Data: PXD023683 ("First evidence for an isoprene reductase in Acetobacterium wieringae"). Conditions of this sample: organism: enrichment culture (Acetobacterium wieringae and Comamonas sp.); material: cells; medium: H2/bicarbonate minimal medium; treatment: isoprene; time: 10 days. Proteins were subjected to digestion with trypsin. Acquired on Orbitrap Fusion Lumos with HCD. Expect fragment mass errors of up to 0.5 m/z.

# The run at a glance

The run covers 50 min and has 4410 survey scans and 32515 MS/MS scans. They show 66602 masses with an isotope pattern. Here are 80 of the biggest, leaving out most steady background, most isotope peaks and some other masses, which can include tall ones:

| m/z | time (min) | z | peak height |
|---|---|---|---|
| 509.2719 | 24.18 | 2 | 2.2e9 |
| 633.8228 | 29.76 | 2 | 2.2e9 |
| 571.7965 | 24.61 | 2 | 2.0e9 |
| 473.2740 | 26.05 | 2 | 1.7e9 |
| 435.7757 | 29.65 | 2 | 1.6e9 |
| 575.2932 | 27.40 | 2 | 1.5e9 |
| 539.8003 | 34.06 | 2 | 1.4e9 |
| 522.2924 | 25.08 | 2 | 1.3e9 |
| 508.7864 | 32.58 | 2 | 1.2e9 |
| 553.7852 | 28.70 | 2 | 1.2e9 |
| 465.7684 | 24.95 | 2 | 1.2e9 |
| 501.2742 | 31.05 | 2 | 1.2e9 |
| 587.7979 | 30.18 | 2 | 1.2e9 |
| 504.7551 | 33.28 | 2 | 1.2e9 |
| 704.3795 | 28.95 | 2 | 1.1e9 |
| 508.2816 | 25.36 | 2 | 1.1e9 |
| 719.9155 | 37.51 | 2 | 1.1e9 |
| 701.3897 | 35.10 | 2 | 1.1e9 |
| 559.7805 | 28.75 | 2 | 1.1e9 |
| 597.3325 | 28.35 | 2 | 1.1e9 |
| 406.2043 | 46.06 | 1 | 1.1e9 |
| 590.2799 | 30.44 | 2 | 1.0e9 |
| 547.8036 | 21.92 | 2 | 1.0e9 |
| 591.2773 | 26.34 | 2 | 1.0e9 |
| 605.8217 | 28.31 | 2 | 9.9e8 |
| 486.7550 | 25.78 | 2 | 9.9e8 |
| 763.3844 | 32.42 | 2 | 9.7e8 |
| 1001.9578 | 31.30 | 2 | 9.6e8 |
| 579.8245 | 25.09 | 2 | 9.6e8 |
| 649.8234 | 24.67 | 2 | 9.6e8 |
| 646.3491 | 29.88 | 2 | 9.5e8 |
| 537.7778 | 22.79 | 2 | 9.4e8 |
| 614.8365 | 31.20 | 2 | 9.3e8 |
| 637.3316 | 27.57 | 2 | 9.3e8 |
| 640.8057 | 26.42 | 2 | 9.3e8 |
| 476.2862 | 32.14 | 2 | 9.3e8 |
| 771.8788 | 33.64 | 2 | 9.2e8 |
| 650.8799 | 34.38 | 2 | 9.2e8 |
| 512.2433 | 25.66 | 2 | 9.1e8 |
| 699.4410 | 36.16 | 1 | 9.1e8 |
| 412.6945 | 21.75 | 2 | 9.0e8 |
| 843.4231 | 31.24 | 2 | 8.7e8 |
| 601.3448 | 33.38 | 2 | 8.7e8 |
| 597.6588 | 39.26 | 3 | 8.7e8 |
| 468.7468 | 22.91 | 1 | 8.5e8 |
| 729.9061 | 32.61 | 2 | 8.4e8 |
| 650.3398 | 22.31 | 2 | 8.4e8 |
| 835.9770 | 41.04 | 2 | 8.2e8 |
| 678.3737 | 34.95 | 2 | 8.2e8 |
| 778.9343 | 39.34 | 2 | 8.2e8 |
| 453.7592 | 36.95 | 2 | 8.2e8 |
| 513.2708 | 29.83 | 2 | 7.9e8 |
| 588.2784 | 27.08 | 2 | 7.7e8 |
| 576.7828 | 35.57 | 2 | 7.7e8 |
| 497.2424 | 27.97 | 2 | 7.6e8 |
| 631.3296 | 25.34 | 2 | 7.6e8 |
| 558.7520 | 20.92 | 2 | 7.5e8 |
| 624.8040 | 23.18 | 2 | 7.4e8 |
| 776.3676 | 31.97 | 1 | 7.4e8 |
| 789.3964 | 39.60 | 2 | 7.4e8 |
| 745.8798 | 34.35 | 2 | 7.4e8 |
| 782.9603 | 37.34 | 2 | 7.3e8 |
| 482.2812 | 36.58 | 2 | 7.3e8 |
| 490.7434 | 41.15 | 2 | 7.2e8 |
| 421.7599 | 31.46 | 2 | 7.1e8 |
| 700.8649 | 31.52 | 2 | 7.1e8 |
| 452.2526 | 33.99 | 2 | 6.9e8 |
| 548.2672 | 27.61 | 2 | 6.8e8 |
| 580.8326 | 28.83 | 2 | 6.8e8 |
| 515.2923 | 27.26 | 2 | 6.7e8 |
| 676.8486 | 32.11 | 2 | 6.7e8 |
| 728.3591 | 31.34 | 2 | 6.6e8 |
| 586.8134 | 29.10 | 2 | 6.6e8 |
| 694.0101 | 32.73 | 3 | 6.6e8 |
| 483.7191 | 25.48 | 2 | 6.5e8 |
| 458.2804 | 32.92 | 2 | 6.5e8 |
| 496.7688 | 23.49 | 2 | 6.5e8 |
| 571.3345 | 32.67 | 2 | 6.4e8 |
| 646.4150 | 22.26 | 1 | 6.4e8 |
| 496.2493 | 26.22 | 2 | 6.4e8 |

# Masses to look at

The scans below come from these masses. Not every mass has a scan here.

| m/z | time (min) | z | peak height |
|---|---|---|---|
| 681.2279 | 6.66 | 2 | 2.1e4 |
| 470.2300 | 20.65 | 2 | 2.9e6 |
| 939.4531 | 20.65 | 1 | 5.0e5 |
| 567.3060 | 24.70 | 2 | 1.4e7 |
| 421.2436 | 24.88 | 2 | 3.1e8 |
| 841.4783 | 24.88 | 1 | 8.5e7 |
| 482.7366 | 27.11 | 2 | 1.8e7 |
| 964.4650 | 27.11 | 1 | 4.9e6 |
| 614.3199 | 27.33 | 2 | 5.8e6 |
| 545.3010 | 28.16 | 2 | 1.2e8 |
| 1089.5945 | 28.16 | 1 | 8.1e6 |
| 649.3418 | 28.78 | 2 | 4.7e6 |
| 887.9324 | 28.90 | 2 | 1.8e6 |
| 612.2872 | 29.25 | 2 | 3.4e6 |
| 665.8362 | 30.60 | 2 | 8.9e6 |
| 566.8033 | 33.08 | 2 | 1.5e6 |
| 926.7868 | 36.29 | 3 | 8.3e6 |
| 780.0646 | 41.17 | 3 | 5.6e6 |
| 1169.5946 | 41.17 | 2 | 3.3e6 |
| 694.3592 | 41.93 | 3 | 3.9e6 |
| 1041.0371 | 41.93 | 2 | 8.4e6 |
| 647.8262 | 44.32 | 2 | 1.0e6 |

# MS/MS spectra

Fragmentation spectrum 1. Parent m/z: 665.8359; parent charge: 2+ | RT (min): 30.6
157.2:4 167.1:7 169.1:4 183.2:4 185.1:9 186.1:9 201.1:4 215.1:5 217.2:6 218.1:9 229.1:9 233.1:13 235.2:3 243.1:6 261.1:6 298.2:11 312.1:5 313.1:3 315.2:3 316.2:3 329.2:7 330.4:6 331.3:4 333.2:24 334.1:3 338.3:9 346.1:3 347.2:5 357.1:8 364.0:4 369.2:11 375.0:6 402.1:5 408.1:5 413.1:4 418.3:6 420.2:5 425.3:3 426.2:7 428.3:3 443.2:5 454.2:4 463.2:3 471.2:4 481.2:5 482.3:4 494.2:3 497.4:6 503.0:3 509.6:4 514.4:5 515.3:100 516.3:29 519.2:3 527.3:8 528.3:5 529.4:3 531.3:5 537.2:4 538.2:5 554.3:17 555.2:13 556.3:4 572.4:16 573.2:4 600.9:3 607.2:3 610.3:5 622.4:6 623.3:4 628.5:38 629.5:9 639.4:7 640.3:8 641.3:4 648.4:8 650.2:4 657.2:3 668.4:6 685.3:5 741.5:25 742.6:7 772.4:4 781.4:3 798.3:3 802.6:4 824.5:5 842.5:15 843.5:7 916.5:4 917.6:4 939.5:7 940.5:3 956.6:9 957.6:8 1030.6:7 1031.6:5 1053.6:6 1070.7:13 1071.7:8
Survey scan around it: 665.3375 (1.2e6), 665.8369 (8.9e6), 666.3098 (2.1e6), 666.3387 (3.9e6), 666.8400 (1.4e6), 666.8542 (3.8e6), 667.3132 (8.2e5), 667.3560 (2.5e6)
Top candidate: EMNNTLLPAEAK (confidence 0.99)
Peak assignments: y2 = 218.1, y4 = 418.3, y5 = 515.3, y6 = 628.5, y7 = 741.5, y8 = 842.5, y9 = 956.6, y10 = 1070.7, b2 = 261.1, y3-H2O = 329.2, y6-H2O = 610.3, y8-H2O = 824.5, y9-NH3 = 939.5, y10-NH3 = 1053.6, b2-H2O = 243.1, b3-H2O = 357.1, b4-H2O = 471.2, b5-H2O = 572.4, b6-H2O = 685.3, a2 = 233.1, y5+i = 516.3, y6+i = 629.5, y7+i = 742.6, y8+i = 843.5, y9-NH3+i = 940.5, y10+i = 1071.7

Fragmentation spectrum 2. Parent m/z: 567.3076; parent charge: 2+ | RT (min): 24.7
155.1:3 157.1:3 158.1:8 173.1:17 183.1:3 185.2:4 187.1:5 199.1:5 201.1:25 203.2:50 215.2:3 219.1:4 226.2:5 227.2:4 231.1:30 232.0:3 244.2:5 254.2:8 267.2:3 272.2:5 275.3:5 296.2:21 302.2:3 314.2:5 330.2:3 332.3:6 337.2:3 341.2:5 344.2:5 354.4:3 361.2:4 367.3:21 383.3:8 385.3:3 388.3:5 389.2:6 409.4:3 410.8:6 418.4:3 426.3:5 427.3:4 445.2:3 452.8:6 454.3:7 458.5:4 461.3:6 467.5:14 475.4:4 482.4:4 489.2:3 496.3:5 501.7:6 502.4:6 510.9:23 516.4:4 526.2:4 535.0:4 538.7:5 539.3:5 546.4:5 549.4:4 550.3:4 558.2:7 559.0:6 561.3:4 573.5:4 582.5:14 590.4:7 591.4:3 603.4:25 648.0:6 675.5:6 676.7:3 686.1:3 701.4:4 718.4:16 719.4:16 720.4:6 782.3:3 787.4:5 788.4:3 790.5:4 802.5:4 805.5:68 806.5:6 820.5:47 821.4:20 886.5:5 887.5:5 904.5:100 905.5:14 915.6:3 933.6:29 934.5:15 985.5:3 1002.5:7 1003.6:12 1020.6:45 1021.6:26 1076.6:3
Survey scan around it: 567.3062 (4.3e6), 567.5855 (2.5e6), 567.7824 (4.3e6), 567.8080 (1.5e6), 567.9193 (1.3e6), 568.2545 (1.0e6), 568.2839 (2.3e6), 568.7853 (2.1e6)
Top candidate: ISLTEEEGKK (confidence 0.99)
Peak assignments: y2 = 275.3, y3 = 332.3, y4 = 461.3, y5 = 590.4, y6 = 719.4, y7 = 820.5, y8 = 933.6, y8^2 = 467.5, y9 = 1020.6, y9^2 = 510.9, b2 = 201.1, y6-H2O = 701.4, y8-H2O = 915.6, y9-H2O = 1002.5, y9-NH3 = 1003.6, b2-H2O = 183.1, b3-H2O = 296.2, a2 = 173.1, y5+i = 591.4, y6+i = 720.4, y7+i = 821.4, y8+i = 934.5, y9+i = 1021.6

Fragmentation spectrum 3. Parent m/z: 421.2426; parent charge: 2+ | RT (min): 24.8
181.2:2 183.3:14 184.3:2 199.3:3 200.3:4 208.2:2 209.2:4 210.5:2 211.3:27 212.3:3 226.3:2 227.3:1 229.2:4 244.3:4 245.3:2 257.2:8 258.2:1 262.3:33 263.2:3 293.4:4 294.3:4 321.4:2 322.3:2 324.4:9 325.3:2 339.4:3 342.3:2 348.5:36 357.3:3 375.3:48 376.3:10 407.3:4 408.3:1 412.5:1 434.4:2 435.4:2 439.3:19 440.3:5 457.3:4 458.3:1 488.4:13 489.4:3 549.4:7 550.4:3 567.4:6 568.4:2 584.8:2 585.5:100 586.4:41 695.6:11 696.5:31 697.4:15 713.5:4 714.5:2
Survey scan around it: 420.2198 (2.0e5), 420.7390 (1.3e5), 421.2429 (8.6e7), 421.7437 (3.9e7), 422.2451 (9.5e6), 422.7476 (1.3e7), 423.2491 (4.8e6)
Top candidate: GAQPIIDK (confidence 0.99)
Peak assignments: y2 = 262.3, y3 = 375.3, y4 = 488.4, y5 = 585.5, y6 = 713.5, b3 = 257.2, y2-H2O = 244.3, y5-H2O = 567.4, y6-NH3 = 696.5, a3 = 229.2, a5 = 439.3, b7 or y6-H2O = 695.6, y3+i = 376.3, y4+i = 489.4, y5+i = 586.4, y6-NH3+i = 697.4, y6+i = 714.5

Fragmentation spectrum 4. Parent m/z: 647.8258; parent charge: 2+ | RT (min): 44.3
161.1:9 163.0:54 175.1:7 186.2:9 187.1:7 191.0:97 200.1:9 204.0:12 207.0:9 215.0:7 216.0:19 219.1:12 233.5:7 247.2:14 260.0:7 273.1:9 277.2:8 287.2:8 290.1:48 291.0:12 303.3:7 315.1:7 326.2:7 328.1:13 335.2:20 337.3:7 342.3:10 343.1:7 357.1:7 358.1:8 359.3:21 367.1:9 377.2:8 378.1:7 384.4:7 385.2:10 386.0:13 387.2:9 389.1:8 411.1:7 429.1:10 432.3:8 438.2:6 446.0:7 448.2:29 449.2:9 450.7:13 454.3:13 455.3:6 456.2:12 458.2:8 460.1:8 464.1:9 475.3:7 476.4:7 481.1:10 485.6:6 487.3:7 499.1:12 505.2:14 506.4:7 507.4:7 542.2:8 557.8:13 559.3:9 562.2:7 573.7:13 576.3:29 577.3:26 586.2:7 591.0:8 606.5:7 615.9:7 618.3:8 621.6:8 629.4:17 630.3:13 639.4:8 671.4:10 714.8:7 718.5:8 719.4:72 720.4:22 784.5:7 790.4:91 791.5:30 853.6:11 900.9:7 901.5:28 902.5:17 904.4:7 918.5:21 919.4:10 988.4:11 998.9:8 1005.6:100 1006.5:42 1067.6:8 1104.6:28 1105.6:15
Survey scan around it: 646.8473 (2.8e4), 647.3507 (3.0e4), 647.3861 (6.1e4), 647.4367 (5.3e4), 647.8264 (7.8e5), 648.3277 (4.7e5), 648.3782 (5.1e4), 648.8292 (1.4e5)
Top candidate: [Carbamyl]-FVSQAAAELMGK (confidence 0.90)
Peak assignments: y2 = 204.0, y3 = 335.2, y4 = 448.2, y5 = 577.3, y7 = 719.4, y8 = 790.4, y9 = 918.5, y10 = 1005.6, y11 = 1104.6, b1 = 191.0, b2 = 290.1, b3 = 377.2, b4 = 505.2, b5 = 576.3, b7 = 718.5, y2-H2O = 186.2, b4-H2O = 487.3, a1 = 163.0, b5-NH3 or y5-H2O = 559.3, y4+i = 449.2, y7+i = 720.4, y8+i = 791.5, y9+i = 919.4, y10+i = 1006.5, y11+i = 1105.6

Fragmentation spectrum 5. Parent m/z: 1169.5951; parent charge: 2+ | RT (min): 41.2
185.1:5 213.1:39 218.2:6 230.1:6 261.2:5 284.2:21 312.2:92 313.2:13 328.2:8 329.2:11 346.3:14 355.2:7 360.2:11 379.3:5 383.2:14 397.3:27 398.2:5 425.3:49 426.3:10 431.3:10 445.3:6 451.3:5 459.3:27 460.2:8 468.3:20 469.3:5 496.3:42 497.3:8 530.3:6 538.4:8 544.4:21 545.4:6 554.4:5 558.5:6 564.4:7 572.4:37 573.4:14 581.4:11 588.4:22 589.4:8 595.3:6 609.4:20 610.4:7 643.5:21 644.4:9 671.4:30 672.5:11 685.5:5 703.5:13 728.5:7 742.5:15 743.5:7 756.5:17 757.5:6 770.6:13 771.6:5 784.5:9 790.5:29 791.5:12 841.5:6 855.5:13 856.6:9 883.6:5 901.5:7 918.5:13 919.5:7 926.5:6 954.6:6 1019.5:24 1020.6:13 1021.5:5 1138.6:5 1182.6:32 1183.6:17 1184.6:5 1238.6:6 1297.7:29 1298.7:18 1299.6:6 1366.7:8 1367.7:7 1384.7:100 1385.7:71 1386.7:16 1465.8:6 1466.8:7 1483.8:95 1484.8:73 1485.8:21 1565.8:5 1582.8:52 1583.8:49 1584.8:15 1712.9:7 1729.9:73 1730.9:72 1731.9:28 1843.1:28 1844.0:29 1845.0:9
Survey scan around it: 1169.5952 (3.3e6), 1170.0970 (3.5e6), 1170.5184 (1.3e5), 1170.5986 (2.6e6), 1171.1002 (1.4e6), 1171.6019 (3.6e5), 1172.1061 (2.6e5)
Top candidate: LAPDVIFVVSDYTQSDELQAK (confidence 0.99)
Peak assignments: y2 = 218.2, y3 = 346.3, y4 = 459.3, y5 = 588.4, y6 = 703.5, y7 = 790.5, y8 = 918.5, y9 = 1019.5, y10 = 1182.6, y11 = 1297.7, y12 = 1384.7, y13 = 1483.8, y13^2 = 742.5, y14 = 1582.8, y15 = 1729.9, y16 = 1843.1, b2 = 185.1, b4 = 397.3, b5 = 496.3, b6 = 609.4, b7 = 756.5, b8 = 855.5, b9 = 954.6, y3-H2O = 328.2, y3-NH3 = 329.2, y6-H2O = 685.5, y8-NH3 = 901.5, y12-H2O = 1366.7, y13-H2O = 1465.8, y13-NH3 = 1466.8, y14-NH3 = 1565.8, y15-NH3 = 1712.9, b4-H2O = 379.3, b11-H2O = 1138.6, a5 = 468.3, a6 = 581.4, a7 = 728.5, b4+i = 398.2, y4+i = 460.2, b5+i = 497.3, y5+i = 589.4, b6+i = 610.4, b7+i = 757.5, y7+i = 791.5, b8+i = 856.6, y8+i = 919.5, y9+i = 1020.6, y10+i = 1183.6, y11+i = 1298.7, y12+i = 1385.7, y13+i = 1484.8, y14+i = 1583.8, y15+i = 1730.9, y16+i = 1844.0

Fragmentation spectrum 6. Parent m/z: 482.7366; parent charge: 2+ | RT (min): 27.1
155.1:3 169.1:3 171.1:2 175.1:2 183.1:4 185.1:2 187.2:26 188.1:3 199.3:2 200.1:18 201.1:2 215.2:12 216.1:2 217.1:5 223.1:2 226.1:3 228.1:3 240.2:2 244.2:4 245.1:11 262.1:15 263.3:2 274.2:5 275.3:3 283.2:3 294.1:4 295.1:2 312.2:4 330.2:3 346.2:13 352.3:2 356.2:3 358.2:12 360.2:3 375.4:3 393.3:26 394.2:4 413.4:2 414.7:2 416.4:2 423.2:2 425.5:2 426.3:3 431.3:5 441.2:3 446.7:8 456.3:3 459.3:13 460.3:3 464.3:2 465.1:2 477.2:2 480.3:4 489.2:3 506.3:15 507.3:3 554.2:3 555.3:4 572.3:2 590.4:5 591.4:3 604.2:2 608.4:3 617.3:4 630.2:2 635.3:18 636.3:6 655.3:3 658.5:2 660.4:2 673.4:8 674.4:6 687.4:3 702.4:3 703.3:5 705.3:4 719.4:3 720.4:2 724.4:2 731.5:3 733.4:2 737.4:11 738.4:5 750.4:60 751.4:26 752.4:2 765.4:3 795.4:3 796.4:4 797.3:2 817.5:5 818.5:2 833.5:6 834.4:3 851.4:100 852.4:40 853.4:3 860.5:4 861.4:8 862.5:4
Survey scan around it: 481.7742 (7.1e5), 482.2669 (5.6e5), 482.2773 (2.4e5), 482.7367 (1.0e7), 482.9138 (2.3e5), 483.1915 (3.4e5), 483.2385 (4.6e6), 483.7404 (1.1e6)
Top candidate: ITDEIMDK (confidence 0.99)
Peak assignments: y2 = 262.1, y3 = 393.3, y4 = 506.3, y5 = 635.3, y6 = 750.4, y7 = 851.4, b2 = 215.2, b3 = 330.2, b4 = 459.3, b6 = 703.3, y2-H2O = 244.2, y2-NH3 = 245.1, y4-NH3 = 489.2, y5-H2O = 617.3, b3-H2O = 312.2, b4-H2O = 441.2, a2 = 187.2, y3+i = 394.2, b4+i = 460.3, y4+i = 507.3, y5+i = 636.3, y6+i = 751.4, y7+i = 852.4

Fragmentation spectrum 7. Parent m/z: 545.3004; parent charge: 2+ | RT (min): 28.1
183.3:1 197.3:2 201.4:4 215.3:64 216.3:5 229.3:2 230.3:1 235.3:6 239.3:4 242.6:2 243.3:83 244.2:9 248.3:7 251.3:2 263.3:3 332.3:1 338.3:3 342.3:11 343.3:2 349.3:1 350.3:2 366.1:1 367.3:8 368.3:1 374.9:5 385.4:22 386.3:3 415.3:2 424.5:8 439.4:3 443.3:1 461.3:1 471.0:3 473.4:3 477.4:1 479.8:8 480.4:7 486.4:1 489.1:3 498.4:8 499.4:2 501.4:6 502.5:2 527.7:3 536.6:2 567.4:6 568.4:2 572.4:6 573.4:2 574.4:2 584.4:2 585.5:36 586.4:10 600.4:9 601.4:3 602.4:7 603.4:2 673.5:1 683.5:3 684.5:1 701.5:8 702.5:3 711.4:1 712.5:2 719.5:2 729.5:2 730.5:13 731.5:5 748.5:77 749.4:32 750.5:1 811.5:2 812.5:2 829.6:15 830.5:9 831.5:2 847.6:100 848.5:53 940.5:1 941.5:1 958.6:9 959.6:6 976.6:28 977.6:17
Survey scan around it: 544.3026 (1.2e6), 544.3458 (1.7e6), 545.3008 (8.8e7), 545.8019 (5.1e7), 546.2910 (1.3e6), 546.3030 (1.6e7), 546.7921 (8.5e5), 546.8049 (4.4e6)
Top candidate: LEVYSLHTK (confidence 0.99)
Peak assignments: y2 = 248.3, y3 = 385.4, y4 = 498.4, y5 = 585.5, y6 = 748.5, y6^2 = 374.9, y7 = 847.6, y7^2 = 424.5, y8 = 976.6, b2 = 243.3, b3 = 342.3, y3-H2O = 367.3, y4-H2O = 480.4, y5-H2O = 567.4, y6-H2O = 730.5, y7-H2O = 829.6, y8-H2O = 958.6, b5-H2O = 574.4, a2 = 215.3, y3+i = 386.3, y4+i = 499.4, y5+i = 586.4, y6+i = 749.4, y7+i = 848.5, y8+i = 977.6

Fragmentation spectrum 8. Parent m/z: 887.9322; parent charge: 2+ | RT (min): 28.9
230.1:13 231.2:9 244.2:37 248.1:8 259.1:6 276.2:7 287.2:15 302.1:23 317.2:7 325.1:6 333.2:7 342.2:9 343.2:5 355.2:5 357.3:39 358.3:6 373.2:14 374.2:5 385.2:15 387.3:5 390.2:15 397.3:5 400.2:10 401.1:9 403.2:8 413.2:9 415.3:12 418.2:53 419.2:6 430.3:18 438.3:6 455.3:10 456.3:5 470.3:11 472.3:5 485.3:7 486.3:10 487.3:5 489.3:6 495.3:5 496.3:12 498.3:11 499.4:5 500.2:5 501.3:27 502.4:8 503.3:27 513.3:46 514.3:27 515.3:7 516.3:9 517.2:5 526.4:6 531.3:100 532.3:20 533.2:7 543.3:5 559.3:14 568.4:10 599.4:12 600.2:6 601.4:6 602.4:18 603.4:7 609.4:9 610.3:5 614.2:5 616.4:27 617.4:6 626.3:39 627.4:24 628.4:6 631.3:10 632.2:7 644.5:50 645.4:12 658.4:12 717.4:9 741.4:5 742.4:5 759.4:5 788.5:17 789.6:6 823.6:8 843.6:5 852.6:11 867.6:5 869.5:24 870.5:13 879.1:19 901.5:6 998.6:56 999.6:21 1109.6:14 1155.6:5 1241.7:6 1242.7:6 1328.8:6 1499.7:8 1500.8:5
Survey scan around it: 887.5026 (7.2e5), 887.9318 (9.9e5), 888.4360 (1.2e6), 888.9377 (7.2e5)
Top candidate: QFNGSDQPIADTPASVK (confidence 0.99)
Peak assignments: y3 = 333.2, y5 = 501.3, y6 = 602.4, y7 = 717.4, y8 = 788.5, y9 = 901.5, y10 = 998.6, y12 = 1241.7, y13 = 1328.8, y15 = 1499.7, b2 = 276.2, b3 = 390.2, y4-NH3 = 387.3, y11-NH3 = 1109.6, b2-NH3 = 259.1, b3-NH3 = 373.2, b4-NH3 = 430.3, b5-H2O = 516.3, b6-H2O = 631.3, b7-H2O = 759.4, b11-H2O = 1155.6, a2 = 248.1, p-H2O^2 = 879.1, b3-NH3+i = 374.2, y5+i = 502.4, y6+i = 603.4, y8+i = 789.6, y10+i = 999.6, y12+i = 1242.7, y15+i = 1500.8

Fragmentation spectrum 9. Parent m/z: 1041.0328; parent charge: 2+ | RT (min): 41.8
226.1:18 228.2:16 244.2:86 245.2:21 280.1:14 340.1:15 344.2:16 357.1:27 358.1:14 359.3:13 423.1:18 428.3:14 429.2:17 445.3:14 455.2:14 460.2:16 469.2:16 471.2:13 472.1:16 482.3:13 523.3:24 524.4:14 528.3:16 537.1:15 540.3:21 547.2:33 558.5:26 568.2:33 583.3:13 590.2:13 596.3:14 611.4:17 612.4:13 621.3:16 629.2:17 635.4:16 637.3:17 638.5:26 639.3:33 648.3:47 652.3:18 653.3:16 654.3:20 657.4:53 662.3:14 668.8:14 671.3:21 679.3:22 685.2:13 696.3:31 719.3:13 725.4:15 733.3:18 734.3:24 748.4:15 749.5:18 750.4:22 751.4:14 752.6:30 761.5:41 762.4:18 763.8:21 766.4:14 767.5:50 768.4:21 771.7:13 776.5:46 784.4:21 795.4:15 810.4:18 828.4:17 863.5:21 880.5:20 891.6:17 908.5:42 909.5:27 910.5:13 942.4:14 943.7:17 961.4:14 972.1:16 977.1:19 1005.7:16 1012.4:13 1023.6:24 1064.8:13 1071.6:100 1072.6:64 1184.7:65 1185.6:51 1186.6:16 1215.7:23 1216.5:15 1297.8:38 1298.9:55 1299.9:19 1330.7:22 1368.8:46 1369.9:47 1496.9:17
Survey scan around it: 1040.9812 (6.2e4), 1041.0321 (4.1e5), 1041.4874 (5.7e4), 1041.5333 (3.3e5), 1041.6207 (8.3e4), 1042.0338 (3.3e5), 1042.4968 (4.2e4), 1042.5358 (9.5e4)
Top candidate: LNENNQALLYFLTSTDPK (confidence 0.99)
Peak assignments: y2 = 244.2, y4 = 460.2, y5 = 547.2, y6 = 648.3, y7 = 761.5, y8 = 908.5, y9 = 1071.6, y10 = 1184.7, y11 = 1297.8, y12 = 1368.8, y13 = 1496.9, b2 = 228.2, b3 = 357.1, b4 = 471.2, b7 = 784.4, b5-NH3 = 568.2, b6-NH3 = 696.3, b7-H2O = 766.4, b8-NH3 = 880.5, y7+i = 762.4, y8+i = 909.5, y9+i = 1072.6, y10+i = 1185.6, y12+i = 1369.9

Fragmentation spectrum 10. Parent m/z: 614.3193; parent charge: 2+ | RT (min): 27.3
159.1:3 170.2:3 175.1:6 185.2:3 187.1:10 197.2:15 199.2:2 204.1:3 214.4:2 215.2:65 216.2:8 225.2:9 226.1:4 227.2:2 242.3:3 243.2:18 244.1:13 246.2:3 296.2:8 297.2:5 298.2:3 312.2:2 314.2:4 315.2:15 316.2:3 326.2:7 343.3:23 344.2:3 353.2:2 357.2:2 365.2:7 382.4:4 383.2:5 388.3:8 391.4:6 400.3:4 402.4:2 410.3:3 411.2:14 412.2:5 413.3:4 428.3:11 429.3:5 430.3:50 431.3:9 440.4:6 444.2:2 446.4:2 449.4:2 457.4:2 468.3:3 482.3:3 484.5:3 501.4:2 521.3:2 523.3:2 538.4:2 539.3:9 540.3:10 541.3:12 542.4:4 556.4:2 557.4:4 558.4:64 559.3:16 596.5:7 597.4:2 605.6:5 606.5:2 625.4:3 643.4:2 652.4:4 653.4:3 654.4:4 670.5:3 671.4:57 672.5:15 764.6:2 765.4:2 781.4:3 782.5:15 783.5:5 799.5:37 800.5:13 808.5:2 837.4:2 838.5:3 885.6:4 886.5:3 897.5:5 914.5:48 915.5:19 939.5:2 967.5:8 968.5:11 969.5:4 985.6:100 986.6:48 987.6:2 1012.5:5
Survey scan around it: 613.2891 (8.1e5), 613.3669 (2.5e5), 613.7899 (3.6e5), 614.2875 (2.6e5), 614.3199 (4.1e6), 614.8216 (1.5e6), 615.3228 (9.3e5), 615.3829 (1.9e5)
Top candidate: EIADQLQSPAR (confidence 0.99)
Peak assignments: y1 = 175.1, y2 = 246.2, y3 = 343.3, y4 = 430.3, y5 = 558.4, y6 = 671.4, y7 = 799.5, y8 = 914.5, y9 = 985.6, b2 = 243.2, b3 = 314.2, b5 = 557.4, b6 = 670.5, b8 = 885.6, y3-NH3 = 326.2, y5-NH3 = 541.3, y6-NH3 = 654.4, y7-NH3 = 782.5, y8-NH3 = 897.5, y9-NH3 = 968.5, b2-H2O = 225.2, b3-H2O = 296.2, b4-H2O = 411.2, b5-H2O = 539.3, b6-H2O = 652.4, a2 = 215.2, b5-NH3 or y5-H2O = 540.3, b4-H2O+i = 412.2, y4+i = 431.3, y5-NH3+i = 542.4, y5+i = 559.3, y6+i = 672.5, y7-NH3+i = 783.5, y7+i = 800.5, y8+i = 915.5, y9-NH3+i = 969.5, y9+i = 986.6

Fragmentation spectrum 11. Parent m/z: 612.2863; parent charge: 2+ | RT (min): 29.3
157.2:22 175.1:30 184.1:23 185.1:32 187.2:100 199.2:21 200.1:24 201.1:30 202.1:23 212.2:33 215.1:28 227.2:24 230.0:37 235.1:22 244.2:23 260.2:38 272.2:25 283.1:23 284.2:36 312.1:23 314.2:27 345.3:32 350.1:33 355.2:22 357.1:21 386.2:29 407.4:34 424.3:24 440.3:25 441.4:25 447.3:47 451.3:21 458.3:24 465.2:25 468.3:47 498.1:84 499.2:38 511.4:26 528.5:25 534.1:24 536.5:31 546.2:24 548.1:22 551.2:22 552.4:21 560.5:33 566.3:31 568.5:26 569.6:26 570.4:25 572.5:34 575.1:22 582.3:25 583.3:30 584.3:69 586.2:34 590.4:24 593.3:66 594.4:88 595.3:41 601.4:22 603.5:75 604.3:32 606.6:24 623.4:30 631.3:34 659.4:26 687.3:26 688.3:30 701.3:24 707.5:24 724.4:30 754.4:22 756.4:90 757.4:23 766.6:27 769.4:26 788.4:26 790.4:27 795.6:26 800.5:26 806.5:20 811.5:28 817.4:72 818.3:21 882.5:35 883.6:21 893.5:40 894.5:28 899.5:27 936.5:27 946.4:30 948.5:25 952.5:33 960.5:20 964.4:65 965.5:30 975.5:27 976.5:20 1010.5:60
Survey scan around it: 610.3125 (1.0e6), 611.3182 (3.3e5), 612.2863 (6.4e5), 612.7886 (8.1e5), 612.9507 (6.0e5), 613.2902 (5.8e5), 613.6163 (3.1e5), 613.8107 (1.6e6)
Top candidate: DNTHYGEFLK (confidence 0.99)
Peak assignments: y2 = 260.2, y3 = 407.4, y4 = 536.5, y5 = 593.3, y6 = 756.4, y7 = 893.5, y7^2 = 447.3, b2 = 230.0, b4 = 468.3, b5 = 631.3, b6 = 688.3, b7 = 817.4, b8 = 964.4, b2-H2O = 212.2, b3-NH3 = 314.2, b4-NH3 = 451.3, a4 = 440.3, p-H2O^2 = 603.5, y6+i = 757.4, b7+i = 818.3, y7+i = 894.5, b8+i = 965.5

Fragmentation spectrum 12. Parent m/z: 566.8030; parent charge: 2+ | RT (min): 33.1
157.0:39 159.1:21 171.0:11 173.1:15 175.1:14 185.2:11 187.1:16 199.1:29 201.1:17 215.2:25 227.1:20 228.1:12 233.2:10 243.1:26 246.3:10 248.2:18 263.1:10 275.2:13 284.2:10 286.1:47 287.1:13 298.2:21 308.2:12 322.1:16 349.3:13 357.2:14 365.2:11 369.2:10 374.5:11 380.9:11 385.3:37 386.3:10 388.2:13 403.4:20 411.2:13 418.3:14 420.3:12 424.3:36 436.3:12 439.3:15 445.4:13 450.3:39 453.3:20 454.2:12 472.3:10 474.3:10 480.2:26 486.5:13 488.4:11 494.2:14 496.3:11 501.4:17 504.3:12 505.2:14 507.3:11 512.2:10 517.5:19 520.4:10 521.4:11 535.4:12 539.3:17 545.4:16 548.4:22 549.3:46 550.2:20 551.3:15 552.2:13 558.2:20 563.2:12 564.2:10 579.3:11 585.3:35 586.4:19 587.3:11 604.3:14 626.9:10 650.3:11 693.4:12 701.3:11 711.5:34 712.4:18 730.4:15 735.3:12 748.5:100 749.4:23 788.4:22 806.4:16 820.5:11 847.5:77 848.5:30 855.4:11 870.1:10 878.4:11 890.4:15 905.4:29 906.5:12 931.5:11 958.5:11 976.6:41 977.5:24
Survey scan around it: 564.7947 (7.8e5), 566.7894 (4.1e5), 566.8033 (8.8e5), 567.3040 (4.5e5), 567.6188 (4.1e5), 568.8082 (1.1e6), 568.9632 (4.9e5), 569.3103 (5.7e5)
Compared with scan 7, the neutral mass is about 43.01 Da heavier. Recurring here: that scan's y2, y5, y6, y7, y7^2 and y8. Moved by the same mass: that scan's b2 to 286.1.
Top candidate: [Carbamyl]-LEVYSLHTK (confidence 0.75) or something unlisted (confidence 0.25)
Peak assignments: y2 = 248.2, y5 = 585.3, y6 = 748.5, y7 = 847.5, y7^2 = 424.3, y8 = 976.6, b1 = 157.0, b2 = 286.1, b4 = 548.4, a3 = 357.2, y3 or b3 = 385.3, y6+i = 749.4, y7+i = 848.5, y8+i = 977.5

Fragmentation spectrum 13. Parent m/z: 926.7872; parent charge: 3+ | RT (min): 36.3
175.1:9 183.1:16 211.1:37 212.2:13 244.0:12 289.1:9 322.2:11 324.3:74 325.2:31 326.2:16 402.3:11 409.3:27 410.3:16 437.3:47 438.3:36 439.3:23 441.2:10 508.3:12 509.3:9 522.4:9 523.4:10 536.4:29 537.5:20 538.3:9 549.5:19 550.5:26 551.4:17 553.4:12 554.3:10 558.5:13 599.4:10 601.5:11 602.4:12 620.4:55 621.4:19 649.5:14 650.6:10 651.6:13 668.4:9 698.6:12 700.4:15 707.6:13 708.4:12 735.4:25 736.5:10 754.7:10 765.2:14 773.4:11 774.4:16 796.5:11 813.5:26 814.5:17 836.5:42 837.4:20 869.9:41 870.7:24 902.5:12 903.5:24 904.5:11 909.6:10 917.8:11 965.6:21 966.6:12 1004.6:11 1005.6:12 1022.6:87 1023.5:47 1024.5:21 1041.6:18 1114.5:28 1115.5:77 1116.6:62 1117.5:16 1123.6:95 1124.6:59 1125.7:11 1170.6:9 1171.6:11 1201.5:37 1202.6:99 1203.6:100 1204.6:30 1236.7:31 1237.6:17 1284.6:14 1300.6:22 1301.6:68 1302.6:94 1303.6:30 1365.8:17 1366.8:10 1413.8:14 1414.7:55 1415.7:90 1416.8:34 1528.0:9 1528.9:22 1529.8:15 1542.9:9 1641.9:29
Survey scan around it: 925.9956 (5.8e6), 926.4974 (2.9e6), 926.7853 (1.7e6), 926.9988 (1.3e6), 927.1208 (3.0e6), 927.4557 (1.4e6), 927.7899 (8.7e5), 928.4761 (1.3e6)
Top candidate: IKNNETLLDENEELTGETDAFLNR (confidence 0.99)
Peak assignments: y1 = 175.1, y2 = 289.1, y3 = 402.3, y4 = 549.5, y5 = 620.4, y6 = 735.4, y7 = 836.5, y8 = 965.6, y9 = 1022.6, y10 = 1123.6, y11 = 1236.7, y12 = 1365.8, b5 = 599.4, b6 = 700.4, b7 = 813.5, b9 = 1041.6, b10 = 1170.6, b11 = 1284.6, b12 = 1413.8, b12^2 = 707.6, b13 = 1542.9, b20^2 = 1115.5, b23^2 = 1302.6, y5-H2O = 602.4, y9-NH3 = 1005.6, b8-NH3 = 909.6, b12-H2O^2 = 698.6, y15^2 or b15-H2O^2 = 869.9, y5+i = 621.4, y6+i = 736.5, b7+i = 814.5, y7+i = 837.4, y8+i = 966.6, y9+i = 1023.5, y10+i = 1124.6, y11+i = 1237.6, y12+i = 1366.8

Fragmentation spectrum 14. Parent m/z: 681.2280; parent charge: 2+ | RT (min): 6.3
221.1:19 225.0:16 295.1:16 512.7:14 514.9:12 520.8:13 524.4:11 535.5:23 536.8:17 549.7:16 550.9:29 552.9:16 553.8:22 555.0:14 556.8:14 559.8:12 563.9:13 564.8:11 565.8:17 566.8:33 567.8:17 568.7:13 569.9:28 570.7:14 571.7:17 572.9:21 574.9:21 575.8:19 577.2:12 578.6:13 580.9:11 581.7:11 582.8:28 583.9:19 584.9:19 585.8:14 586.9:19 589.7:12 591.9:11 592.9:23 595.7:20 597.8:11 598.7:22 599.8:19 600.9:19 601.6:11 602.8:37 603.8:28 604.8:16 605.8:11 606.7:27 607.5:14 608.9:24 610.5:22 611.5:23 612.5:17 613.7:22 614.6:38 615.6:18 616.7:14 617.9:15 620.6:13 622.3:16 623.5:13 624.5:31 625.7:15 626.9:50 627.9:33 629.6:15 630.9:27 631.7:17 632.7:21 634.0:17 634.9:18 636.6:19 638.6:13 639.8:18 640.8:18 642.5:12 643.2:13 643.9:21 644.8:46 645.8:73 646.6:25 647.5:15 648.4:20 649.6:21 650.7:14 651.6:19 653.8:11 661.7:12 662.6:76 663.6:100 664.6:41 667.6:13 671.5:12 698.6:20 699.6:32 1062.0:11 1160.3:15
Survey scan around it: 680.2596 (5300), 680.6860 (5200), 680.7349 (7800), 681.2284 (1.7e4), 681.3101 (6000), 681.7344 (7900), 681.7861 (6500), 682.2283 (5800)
Top candidate: not identified

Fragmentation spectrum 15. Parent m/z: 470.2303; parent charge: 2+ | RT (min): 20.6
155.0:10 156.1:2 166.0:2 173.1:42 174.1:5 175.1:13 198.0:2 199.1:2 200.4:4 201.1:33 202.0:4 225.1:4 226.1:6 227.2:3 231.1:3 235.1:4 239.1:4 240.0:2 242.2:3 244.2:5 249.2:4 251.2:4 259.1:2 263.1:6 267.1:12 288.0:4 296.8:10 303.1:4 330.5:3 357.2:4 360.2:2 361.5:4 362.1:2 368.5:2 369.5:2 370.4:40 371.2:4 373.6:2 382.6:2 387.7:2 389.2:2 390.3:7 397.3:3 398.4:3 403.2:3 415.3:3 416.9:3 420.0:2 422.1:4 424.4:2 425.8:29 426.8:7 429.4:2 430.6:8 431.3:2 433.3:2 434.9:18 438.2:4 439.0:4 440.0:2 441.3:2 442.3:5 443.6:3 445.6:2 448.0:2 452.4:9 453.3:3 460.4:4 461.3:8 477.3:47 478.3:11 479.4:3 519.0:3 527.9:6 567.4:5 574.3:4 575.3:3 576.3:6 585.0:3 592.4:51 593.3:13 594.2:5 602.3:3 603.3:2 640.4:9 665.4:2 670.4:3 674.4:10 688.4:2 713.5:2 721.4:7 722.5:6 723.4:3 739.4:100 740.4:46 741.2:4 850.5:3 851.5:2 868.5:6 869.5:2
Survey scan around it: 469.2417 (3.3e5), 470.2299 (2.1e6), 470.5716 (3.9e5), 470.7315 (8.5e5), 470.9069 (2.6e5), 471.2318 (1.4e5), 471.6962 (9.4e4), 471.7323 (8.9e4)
Top candidate: AEFDSSKR (confidence 0.99)
Peak assignments: y1 = 175.1, y3 = 390.3, y4 = 477.3, y5 = 592.4, y5^2 = 296.8, y6 = 739.4, y6^2 = 370.4, y7 = 868.5, y7^2 = 434.9, b2 = 201.1, y5-H2O = 574.3, y6-H2O = 721.4, y7-H2O^2 = 425.8, a2 = 173.1, y4+i = 478.3, y5+i = 593.3, y6+i = 740.4, y7+i = 869.5

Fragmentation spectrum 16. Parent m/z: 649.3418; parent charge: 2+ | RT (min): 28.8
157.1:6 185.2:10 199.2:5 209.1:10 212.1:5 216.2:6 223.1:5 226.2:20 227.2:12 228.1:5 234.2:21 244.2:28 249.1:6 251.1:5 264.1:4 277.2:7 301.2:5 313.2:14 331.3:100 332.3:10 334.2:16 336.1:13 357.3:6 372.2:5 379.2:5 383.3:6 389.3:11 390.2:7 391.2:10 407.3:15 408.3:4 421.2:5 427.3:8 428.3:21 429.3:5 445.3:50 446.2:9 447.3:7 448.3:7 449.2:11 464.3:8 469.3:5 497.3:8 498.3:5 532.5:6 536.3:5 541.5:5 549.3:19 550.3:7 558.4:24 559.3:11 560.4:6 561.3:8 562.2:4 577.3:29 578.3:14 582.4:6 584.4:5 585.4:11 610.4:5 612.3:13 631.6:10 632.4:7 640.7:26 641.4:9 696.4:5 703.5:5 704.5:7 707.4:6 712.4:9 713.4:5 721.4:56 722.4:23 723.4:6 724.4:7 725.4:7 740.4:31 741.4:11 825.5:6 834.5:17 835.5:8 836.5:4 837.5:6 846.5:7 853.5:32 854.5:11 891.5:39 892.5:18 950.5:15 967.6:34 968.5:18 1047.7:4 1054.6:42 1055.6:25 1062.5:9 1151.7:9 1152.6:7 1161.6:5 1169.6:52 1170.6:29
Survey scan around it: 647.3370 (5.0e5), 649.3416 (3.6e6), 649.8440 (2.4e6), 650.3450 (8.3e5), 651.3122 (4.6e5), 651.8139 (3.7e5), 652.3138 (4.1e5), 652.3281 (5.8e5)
Top candidate: KDYGIYINPSK (confidence 0.99)
Peak assignments: y2 = 234.2, y3 = 331.3, y4 = 445.3, y5 = 558.4, y6 = 721.4, y7 = 834.5, y8 = 891.5, y9 = 1054.6, y10 = 1169.6, y10^2 = 585.4, b2 = 244.2, b3 = 407.3, b4 = 464.3, b5 = 577.3, b6 = 740.4, b7 = 853.5, b8 = 967.6, b10 = 1151.7, y3-H2O = 313.2, y4-NH3 = 428.3, b2-H2O = 226.2, b3-H2O = 389.3, b8-NH3 = 950.5, b9-NH3 = 1047.7, a3 = 379.2, a5 = 549.3, a6 = 712.4, a7 = 825.5, y4-H2O or b7^2 = 427.3, p-H2O^2 = 640.7, b3+i = 408.3, y4-NH3+i = 429.3, b5+i = 578.3, b6+i = 741.4, b7+i = 854.5, y8+i = 892.5, b8+i = 968.5, y9+i = 1055.6, y10+i = 1170.6

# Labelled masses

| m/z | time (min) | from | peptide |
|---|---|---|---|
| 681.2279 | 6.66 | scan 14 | unlabelled |
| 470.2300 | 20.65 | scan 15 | AEFDSSKR |
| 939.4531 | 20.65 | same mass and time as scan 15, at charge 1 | AEFDSSKR |
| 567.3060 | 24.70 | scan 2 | ISLTEEEGKK |
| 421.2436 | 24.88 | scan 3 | GAQPIIDK |
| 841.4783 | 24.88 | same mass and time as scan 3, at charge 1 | GAQPIIDK |
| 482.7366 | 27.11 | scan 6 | ITDEIMDK |
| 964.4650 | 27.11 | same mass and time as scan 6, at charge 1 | ITDEIMDK |
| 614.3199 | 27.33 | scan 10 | EIADQLQSPAR |
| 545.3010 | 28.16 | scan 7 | LEVYSLHTK |
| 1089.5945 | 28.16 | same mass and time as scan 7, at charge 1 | LEVYSLHTK |
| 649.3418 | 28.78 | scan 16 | KDYGIYINPSK |
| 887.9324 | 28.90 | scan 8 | QFNGSDQPIADTPASVK |
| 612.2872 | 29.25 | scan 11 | DNTHYGEFLK |
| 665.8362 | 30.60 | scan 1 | EMNNTLLPAEAK |
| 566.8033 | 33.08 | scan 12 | [Carbamyl]-LEVYSLHTK (uncertain) |
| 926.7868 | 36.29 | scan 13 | IKNNETLLDENEELTGETDAFLNR |
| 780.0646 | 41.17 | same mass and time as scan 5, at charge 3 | LAPDVIFVVSDYTQSDELQAK |
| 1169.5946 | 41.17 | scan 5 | LAPDVIFVVSDYTQSDELQAK |
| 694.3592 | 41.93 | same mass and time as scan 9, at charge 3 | LNENNQALLYFLTSTDPK |
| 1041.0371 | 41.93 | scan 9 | LNENNQALLYFLTSTDPK |
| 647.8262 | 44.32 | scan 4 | [Carbamyl]-FVSQAAAELMGK |